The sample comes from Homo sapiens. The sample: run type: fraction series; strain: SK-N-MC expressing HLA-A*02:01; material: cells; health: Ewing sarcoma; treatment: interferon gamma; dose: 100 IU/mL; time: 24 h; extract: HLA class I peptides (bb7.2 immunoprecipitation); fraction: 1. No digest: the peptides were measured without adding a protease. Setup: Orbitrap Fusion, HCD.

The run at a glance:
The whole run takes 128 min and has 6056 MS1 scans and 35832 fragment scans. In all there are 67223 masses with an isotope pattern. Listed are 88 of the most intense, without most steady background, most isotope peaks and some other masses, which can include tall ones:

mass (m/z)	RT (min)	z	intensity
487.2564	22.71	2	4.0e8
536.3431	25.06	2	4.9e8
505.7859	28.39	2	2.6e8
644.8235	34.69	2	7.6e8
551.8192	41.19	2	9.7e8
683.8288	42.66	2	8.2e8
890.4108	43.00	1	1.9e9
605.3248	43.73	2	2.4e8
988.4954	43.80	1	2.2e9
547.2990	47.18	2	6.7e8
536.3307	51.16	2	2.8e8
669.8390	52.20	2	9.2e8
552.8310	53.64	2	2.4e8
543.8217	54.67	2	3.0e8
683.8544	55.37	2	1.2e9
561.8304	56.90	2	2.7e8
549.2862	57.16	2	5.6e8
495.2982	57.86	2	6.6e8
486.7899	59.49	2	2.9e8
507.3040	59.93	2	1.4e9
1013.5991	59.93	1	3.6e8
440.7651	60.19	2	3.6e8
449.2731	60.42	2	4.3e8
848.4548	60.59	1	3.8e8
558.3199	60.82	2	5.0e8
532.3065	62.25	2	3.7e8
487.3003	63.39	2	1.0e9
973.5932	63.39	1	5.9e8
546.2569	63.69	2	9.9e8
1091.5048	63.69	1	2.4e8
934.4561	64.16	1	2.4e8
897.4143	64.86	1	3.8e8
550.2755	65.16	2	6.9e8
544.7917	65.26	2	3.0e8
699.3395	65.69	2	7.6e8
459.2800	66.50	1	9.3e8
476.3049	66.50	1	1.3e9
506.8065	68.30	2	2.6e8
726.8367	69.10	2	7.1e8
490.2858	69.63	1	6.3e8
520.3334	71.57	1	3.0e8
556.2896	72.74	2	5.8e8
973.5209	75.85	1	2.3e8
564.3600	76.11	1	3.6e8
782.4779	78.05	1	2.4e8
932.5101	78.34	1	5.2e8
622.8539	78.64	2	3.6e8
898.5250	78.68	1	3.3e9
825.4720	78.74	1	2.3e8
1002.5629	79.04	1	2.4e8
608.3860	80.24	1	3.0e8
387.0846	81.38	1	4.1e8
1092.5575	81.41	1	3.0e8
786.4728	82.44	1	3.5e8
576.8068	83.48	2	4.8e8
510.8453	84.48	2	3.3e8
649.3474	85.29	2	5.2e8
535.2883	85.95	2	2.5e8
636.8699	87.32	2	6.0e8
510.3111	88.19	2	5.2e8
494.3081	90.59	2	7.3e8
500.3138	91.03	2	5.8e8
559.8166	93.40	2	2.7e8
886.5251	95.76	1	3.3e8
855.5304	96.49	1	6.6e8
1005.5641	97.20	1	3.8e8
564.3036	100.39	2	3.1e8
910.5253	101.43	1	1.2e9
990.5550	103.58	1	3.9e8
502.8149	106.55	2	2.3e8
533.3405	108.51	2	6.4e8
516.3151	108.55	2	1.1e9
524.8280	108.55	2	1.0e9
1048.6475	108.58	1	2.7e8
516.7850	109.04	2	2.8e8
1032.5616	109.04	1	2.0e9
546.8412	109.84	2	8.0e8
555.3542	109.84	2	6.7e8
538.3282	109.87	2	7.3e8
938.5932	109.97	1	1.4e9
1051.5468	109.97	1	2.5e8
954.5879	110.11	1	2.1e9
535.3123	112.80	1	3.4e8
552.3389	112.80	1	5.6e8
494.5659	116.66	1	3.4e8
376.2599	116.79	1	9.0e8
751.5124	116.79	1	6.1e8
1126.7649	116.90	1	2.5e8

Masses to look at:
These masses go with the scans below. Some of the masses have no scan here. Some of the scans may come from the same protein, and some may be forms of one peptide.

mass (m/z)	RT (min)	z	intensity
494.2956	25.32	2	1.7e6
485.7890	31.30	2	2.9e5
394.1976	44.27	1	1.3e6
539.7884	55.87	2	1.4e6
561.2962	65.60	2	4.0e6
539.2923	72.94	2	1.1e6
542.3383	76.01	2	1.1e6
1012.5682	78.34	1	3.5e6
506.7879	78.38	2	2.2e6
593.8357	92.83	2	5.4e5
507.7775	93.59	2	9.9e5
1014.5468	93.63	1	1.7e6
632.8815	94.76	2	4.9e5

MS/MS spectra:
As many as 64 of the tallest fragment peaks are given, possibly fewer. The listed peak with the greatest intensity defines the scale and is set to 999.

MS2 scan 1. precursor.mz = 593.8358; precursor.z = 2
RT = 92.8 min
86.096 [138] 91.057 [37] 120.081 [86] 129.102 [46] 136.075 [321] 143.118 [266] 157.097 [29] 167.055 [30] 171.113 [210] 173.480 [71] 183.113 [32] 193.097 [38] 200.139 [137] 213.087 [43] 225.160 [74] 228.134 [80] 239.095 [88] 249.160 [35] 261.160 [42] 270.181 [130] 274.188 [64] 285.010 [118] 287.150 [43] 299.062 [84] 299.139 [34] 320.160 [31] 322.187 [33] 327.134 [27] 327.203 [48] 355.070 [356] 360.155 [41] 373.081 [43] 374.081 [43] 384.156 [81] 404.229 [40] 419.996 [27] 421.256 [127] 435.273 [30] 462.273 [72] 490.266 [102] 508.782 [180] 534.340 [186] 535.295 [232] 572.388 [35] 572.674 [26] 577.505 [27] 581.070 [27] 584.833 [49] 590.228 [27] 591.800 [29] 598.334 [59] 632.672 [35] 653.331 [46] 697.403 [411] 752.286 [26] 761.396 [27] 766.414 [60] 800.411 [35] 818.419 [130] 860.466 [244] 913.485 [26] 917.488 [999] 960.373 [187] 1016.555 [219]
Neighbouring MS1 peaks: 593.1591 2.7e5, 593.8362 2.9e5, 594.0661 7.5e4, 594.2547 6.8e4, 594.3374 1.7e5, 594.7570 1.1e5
Ranking: {"GLVGYYIFRV": "99%"}
Annotated peaks: immonium L/I = 86.096; immonium F = 120.081; VG-CO internal = 129.102; immonium Y = 136.075; a2 = 143.118; VG internal = 157.097; b2 = 171.113; IF internal = 261.160; b3 = 270.181; y2 = 274.188; YY-CO internal = 299.139; VGY internal = 320.160; YY internal = 327.134; b4 = 327.203; GYY internal = 384.156; y3-NH3 = 404.229; y3 = 421.256; a5 = 462.273; b5 = 490.266; y8++ = 508.782; y4 = 534.340; b9++ = 535.295; prec-H2O++ = 584.833; b6 = 653.331; y5 = 697.403; b7 = 766.414; y6 = 860.466; b8 = 913.485; y7 = 917.488; y8 = 1016.555

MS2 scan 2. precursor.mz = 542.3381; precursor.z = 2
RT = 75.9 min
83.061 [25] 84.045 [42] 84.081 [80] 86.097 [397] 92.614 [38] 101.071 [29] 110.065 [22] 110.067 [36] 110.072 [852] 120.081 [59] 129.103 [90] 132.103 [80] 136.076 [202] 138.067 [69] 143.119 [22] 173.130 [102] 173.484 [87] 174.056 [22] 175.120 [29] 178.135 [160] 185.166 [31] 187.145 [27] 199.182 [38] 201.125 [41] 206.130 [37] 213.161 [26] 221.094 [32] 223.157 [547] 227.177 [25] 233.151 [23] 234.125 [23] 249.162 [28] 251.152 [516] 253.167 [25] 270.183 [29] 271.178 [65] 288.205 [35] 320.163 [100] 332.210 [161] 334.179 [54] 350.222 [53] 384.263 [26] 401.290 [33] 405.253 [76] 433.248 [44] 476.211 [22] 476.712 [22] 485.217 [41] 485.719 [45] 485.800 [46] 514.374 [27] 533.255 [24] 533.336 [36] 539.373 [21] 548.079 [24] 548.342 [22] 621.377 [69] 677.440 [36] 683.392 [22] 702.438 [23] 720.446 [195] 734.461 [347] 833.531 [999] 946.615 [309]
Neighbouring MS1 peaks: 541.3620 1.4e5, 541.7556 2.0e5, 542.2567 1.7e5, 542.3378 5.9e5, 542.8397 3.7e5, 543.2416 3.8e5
Ranking: {"HLVGYIIRL": "99%"}
Annotated peaks: immonium L/I = 86.097; immonium H = 110.072; y1 = 132.103; immonium Y = 136.076; LV-CO internal = 185.166; II-CO internal = 199.182; LV internal = 213.161; GY internal = 221.094; a2 = 223.157; II internal = 227.177; b2 = 251.152; LVG internal = 270.183; y2-NH3 = 271.178; y2 = 288.205; VGY internal = 320.163; b3-H2O = 332.210; GYI internal = 334.179; b3 = 350.222; y3-NH3 = 384.263; y3 = 401.290; LVGY internal = 433.248; y4 = 514.374; prec-H2O++ = 533.336; y5 = 677.440; b6 = 683.392; y6 = 734.461; y7 = 833.531; y8 = 946.615

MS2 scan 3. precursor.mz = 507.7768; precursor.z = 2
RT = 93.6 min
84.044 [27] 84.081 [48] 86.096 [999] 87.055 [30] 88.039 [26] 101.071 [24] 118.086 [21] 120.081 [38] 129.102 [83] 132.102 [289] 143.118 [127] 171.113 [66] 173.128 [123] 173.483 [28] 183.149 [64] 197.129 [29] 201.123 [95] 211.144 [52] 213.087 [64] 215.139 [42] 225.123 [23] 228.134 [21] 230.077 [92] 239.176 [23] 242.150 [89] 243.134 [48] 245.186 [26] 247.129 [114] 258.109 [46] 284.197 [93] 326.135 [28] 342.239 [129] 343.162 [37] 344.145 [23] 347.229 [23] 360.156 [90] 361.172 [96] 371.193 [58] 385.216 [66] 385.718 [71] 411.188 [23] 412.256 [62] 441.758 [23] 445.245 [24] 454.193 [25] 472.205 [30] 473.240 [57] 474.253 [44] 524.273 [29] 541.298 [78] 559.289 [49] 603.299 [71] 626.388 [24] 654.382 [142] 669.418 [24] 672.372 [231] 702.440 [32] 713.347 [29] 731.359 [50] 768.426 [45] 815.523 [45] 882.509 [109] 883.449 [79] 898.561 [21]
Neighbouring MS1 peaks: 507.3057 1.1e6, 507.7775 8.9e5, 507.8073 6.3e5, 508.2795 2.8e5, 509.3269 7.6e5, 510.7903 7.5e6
Ranking: {"GLIQEINDL": "99%"}
Annotated peaks: immonium E-H2O = 84.044; immonium L/I = 86.096; immonium N = 87.055; immonium D = 88.039; immonium Q = 101.071; y1 = 132.102; a2 = 143.118; b2 = 171.113; EI-CO internal = 215.139; EI-H2O internal = 225.123; IN internal = 228.134; ND internal = 230.077; IQ internal = 242.150; EI internal = 243.134; y2 = 247.129; QE internal = 258.109; b3 = 284.197; y3-H2O = 343.162; y3-NH3 = 344.145; y3 = 361.172; IQE internal = 371.193; b4 = 412.256; EIND internal = 472.205; y4 = 474.253; b5-NH3 = 524.273; b5 = 541.298; y5 = 603.299; a6 = 626.388; b6 = 654.382; y6-H2O = 713.347; y6 = 731.359; b7 = 768.426; b8 = 883.449

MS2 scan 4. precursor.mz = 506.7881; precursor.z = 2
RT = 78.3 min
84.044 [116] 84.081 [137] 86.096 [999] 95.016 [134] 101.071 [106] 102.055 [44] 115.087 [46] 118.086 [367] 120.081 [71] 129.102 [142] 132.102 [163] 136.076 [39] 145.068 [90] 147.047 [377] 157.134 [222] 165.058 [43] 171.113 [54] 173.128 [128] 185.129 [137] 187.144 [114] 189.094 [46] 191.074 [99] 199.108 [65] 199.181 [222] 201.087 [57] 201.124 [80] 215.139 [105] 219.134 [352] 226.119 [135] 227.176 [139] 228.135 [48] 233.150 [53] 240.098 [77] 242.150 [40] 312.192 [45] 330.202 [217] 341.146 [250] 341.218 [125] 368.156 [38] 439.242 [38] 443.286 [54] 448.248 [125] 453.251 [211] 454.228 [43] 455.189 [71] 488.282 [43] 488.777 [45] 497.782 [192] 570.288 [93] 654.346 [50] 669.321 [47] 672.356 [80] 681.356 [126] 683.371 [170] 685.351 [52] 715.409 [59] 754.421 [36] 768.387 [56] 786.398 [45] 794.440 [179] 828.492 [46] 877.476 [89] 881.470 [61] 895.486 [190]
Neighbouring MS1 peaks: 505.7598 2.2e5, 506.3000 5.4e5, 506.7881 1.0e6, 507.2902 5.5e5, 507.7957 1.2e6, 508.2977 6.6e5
Ranking: {"IINPQDLTV": "98%"}
Annotated peaks: immonium Q-NH3 = 84.044; immonium L/I = 86.096; immonium Q = 101.071; y1 = 118.086; LT-CO internal = 187.144; a2 = 199.181; y2-H2O = 201.124; LT internal = 215.139; y2 = 219.134; PQ internal = 226.119; b2 = 227.176; IN internal = 228.135; PQD internal = 341.146; b3 = 341.218; PQDL internal = 454.228; NPQD internal = 455.189; prec-H2O++ = 497.782; y6-H2O = 654.346; y6 = 672.356; b6 = 681.356; y7-H2O = 768.387; y7 = 786.398; b7 = 794.440; b8-H2O = 877.476; y8-H2O = 881.470; b8 = 895.486

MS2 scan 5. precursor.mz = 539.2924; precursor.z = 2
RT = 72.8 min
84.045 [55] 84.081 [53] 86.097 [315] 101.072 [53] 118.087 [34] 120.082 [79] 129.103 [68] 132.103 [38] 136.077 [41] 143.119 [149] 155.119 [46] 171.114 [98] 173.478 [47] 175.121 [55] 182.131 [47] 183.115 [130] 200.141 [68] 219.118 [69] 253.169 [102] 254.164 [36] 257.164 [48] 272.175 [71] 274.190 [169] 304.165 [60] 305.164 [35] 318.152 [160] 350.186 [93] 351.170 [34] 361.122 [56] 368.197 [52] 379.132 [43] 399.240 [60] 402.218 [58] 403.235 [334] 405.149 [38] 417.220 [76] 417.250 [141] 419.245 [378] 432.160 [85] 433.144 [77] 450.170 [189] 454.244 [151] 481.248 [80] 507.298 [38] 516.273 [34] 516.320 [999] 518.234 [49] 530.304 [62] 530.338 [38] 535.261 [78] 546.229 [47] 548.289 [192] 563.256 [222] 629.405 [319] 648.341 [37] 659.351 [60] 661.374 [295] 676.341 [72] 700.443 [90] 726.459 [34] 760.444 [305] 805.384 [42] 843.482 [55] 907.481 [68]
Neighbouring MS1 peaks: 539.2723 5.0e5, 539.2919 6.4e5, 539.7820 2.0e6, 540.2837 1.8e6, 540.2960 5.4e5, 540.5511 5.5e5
Ranking: {"GLM[+15.9949]VLEPRF": "99%"}
Annotated peaks: immonium E-H2O = 84.045; immonium L/I = 86.097; immonium F = 120.082; a2 = 143.119; b2 = 171.114; y2-NH3 = 305.164; b3 = 318.152; y3-NH3 = 402.218; b4 = 417.220; y3 = 419.245; y7++ = 454.244; prec-CH4SO++ = 507.298; b5 = 530.304; y4 = 548.289; b6 = 659.351; y5 = 661.374; y6 = 760.444; y7-CH4SO = 843.482; y7 = 907.481

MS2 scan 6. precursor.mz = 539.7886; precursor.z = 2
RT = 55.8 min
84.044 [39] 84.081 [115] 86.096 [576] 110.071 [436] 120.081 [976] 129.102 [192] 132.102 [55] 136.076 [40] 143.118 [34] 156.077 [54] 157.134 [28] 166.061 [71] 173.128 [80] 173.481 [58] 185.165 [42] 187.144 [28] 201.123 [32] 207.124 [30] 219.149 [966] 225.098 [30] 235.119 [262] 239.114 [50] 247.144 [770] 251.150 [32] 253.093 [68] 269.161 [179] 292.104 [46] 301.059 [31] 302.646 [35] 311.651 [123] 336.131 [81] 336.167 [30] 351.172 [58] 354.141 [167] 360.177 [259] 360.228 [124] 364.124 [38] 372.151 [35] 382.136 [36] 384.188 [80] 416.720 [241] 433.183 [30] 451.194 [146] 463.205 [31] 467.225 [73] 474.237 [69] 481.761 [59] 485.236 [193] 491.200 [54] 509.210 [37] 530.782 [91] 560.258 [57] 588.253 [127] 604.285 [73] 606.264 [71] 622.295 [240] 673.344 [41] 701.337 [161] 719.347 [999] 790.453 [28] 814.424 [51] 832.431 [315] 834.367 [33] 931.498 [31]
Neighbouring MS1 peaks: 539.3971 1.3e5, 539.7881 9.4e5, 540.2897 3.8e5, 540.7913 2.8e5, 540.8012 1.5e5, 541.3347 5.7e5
Ranking: {"FVLPHTDHL": "99%"}
Annotated peaks: immonium L/I = 86.096; immonium H = 110.071; immonium F = 120.081; y1 = 132.102; PH-CO internal = 207.124; a2 = 219.149; DH-CO internal = 225.098; PH internal = 235.119; HT internal = 239.114; b2 = 247.144; y2-H2O = 251.150; DH internal = 253.093; y2 = 269.161; y5-H2O++ = 302.646; y5++ = 311.651; HTD-H2O internal = 336.131; PHT internal = 336.167; y6-H2O++ = 351.172; HTD internal = 354.141; y6++ = 360.177; b3 = 360.228; y3 = 384.188; y7++ = 416.720; PHTD internal = 451.194; y4-H2O = 467.225; b8++ = 474.237; y4 = 485.236; HTDH internal = 491.200; prec-H2O++ = 530.782; PHTDH internal = 588.253; y5-H2O = 604.285; y5 = 622.295; y6-H2O = 701.337; y6 = 719.347; y7-H2O = 814.424; y7 = 832.431; y8 = 931.498

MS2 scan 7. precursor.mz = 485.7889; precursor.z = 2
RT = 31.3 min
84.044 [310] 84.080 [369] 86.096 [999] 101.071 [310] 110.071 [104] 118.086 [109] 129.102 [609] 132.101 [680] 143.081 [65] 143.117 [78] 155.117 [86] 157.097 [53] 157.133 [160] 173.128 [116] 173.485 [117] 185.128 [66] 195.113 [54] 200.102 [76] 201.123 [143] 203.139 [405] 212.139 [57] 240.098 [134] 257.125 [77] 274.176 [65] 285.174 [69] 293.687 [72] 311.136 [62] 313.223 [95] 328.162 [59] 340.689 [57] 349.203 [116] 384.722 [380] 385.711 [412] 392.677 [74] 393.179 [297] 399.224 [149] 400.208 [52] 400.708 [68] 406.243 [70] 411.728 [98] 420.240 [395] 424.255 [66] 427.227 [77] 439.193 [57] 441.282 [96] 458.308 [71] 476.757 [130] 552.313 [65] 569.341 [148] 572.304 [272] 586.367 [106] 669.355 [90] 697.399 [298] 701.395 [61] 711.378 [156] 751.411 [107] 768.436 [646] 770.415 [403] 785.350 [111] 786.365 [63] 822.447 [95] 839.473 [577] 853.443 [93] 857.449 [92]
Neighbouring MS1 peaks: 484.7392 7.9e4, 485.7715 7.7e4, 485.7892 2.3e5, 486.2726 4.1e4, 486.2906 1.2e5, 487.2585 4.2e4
Ranking: {"KLAQQQAAL": "99%"}
Annotated peaks: immonium Q-NH3 = 84.044; immonium K-NH3 = 84.080; immonium L/I = 86.096; immonium Q = 101.071; y1 = 132.101; AA internal = 143.081; y2-H2O = 185.128; AQ internal = 200.102; y2 = 203.139; b4-H2O++ = 212.139; QQ internal = 257.125; y3 = 274.176; b5++ = 285.174; b3 = 313.223; AQQ internal = 328.162; b6-NH3++ = 340.689; b6++ = 349.203; b7++ = 384.722; b8-NH3++ = 411.728; b8++ = 420.240; b4-NH3 = 424.255; b4 = 441.282; b5-NH3 = 552.313; b5 = 569.341; b6 = 697.399; b7-NH3 = 751.411; b7 = 768.436; b8-NH3 = 822.447; b8 = 839.473

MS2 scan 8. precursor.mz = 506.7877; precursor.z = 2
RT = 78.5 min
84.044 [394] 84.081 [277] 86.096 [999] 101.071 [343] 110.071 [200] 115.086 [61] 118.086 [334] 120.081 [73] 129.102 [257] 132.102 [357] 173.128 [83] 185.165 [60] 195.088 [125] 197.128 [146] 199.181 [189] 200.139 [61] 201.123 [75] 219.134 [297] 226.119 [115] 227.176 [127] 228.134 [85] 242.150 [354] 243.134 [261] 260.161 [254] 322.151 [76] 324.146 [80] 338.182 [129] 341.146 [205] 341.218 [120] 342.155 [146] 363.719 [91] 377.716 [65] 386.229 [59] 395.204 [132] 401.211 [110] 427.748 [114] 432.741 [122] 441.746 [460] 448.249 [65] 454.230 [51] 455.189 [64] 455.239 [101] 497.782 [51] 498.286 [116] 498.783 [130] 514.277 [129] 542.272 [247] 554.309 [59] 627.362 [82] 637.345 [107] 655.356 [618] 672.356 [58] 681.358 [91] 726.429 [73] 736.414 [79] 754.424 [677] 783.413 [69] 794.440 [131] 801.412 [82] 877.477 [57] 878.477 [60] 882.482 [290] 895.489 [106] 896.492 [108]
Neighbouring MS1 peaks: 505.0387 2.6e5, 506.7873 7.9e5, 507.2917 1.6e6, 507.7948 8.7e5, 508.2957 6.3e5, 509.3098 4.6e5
The same precursor as scan 4 and at about the same time. Recurring here: that scan's b2, b3, b6, b7, b8, y1, y2 and y6.
Ranking: {"IINPQDLTV": "99%"}
Annotated peaks: immonium Q-NH3 = 84.044; immonium L/I = 86.096; immonium Q = 101.071; y1 = 118.086; a2 = 199.181; y2-H2O = 201.123; y2 = 219.134; b2 = 227.176; PQD internal = 341.146; b3 = 341.218; PQDL internal = 454.230; NPQD internal = 455.189; prec-H2O++ = 497.782; y6 = 672.356; b6 = 681.358; b7 = 794.440; b8-H2O = 877.477; b8-H2O isotope = 878.477; b8 = 895.489; b8 isotope = 896.492

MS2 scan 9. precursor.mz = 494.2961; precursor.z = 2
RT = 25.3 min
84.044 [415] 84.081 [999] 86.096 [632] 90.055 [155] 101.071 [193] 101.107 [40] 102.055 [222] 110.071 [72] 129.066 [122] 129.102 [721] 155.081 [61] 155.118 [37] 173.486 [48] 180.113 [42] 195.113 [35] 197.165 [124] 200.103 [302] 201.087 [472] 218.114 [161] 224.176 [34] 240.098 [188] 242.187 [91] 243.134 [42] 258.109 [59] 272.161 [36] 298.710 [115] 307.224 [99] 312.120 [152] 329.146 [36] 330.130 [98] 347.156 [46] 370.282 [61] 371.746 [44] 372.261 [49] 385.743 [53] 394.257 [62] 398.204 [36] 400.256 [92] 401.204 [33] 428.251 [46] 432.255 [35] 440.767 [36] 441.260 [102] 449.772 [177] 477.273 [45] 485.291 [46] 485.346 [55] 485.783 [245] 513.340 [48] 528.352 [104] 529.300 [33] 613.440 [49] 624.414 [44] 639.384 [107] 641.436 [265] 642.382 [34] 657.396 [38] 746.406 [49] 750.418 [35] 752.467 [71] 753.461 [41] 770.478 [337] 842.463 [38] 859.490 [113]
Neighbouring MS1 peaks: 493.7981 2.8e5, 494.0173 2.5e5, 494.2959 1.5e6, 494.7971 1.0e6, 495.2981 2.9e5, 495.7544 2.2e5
Ranking: {"KLKSAIEQA": "99%"}
Annotated peaks: immonium E-H2O = 84.044; immonium K-NH3 = 84.081; immonium L/I = 86.096; y1 = 90.055; immonium Q = 101.071; a1 = 101.107; immonium E = 102.055; y2-H2O = 200.103; y2-NH3 = 201.087; y2 = 218.114; b2-H2O = 224.176; EQ-H2O internal = 240.098; b2 = 242.187; IE internal = 243.134; EQ internal = 258.109; SAI internal = 272.161; y3-H2O = 329.146; y3-NH3 = 330.130; y3 = 347.156; b3 = 370.282; b7++ = 385.743; LKSA internal = 400.256; SAIE internal = 401.204; b8-H2O++ = 440.767; b8-NH3++ = 441.260; b8++ = 449.772; prec-H2O++ = 485.291; prec-NH3++ = 485.783; b5 = 528.352; a6 = 613.440; b6-NH3 = 624.414; b6 = 641.436; y7 = 746.406; b7-H2O = 752.467; b7 = 770.478; y8-NH3 = 842.463; y8 = 859.490

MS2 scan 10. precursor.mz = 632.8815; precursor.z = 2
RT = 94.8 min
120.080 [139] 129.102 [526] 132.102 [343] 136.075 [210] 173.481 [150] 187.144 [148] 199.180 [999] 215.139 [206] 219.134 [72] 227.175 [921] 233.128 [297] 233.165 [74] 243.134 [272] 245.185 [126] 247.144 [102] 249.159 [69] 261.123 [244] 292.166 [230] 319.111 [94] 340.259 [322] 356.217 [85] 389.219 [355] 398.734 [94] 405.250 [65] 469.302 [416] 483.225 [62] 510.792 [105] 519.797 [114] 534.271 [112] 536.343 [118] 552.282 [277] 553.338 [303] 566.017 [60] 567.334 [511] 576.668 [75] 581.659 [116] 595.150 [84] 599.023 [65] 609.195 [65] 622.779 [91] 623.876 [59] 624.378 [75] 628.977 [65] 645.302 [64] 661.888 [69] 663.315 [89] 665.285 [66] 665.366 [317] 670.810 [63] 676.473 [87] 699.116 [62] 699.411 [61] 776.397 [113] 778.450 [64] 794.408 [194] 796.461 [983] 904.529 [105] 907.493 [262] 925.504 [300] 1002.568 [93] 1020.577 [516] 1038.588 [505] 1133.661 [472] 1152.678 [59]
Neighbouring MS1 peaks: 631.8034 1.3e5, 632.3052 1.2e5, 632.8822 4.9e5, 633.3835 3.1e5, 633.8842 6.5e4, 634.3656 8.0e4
Ranking: {"ILLEPYKYLL": "99%"}
Annotated peaks: y1 = 132.102; immonium Y = 136.075; a2 = 199.180; LE-CO internal = 215.139; b2 = 227.175; PY-CO internal = 233.128; LE internal = 243.134; y2 = 245.185; PY internal = 261.123; YK internal = 292.166; b3 = 340.259; LLE internal = 356.217; PYK internal = 389.219; y6++ = 398.734; KYL internal = 405.250; b4 = 469.302; b8++ = 510.792; y8++ = 519.797; y4 = 536.343; PYKY internal = 552.282; b9++ = 567.334; prec-H2O++ = 623.876; prec-H2O++ isotope = 624.378; PYKYL internal = 665.366; y5 = 699.411; y6 = 796.461; y7-H2O = 907.493; y7 = 925.504; b8-H2O = 1002.568; b8 = 1020.577; y8 = 1038.588; b9 = 1133.661

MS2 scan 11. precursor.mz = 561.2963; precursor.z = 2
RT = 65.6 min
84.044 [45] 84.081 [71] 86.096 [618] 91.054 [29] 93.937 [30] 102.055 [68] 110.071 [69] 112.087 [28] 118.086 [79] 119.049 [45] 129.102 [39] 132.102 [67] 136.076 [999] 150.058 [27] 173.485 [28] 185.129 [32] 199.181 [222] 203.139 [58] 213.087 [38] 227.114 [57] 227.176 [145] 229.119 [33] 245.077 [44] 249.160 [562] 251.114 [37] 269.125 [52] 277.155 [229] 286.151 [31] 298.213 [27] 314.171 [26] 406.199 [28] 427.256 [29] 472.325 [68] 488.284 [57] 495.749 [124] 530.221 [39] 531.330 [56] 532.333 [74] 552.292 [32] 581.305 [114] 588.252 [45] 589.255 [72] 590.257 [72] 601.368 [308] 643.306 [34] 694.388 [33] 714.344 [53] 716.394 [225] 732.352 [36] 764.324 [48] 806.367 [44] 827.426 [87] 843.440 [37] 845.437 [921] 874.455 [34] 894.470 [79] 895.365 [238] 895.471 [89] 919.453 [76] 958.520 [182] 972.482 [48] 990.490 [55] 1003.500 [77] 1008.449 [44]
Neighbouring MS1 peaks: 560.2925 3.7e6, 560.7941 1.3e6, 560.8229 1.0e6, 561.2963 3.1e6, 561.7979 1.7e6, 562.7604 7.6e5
Ranking: {"YLEDERIAL": "99%"}
Annotated peaks: immonium E-H2O = 84.044; immonium L/I = 86.096; immonium E = 102.055; immonium R-NH3 = 112.087; y1 = 132.102; immonium Y = 136.076; y2-H2O = 185.129; y2 = 203.139; ED internal = 245.077; a2 = 249.160; b2 = 277.155; ER internal = 286.151; b3 = 406.199; y4 = 472.325; b8++ = 495.749; EDER internal = 530.221; prec-H2O++ = 552.292; y5 = 601.368; y6 = 716.394; b6 = 806.367; y7-H2O = 827.426; y7 = 845.437; b7 = 919.453; y8 = 958.520; b8-H2O = 972.482; b8 = 990.490
Further peaks fit a co-eluting peptide: LLAELPASVHA, charge 2, m/z 560.82; its peaks: y2 = 227.114; b2 = 227.176; b3 = 298.213; b4 = 427.256; y6 = 581.305; y7 = 694.388; y9 = 894.470

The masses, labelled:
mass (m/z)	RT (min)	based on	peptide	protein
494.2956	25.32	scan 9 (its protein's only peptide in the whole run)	KLKSAIEQA	FNIP1 (rests on one peptide)
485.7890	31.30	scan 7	KLAQQQAAL	SF3B2
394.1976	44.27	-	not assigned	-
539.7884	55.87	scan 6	FVLPHTDHL	TRAPPC11
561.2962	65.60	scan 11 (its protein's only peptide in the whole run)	YLEDERIAL	CUEDC1 (rests on one peptide)
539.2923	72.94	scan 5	GLM[+15.9949]VLEPRF	PPFIBP1
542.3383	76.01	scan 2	HLVGYIIRL	TRAPPC11
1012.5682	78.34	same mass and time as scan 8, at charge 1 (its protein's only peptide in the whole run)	IINPQDLTV	BDP1 (rests on one peptide)
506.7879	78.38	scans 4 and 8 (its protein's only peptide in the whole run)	IINPQDLTV	BDP1 (rests on one peptide)
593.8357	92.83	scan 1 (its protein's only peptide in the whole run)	GLVGYYIFRV	DHCR7 (rests on one peptide)
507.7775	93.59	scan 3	GLIQEINDL	PPFIBP1
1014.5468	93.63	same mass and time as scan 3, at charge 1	GLIQEINDL	PPFIBP1
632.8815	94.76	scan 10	ILLEPYKYLL	GGPS1

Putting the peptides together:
- Scans 2 and 6: 2 peptides of Trafficking protein particle complex subunit 11 (TRAPPC11, Q7Z392). These scans cover residues 173-188 of its 1133 residues.
- Scans 3 and 5: 2 peptides of Liprin-beta-1 (PPFIBP1, Q86W92). These scans cover residues 202-210 and 836-844 of its 1011 residues.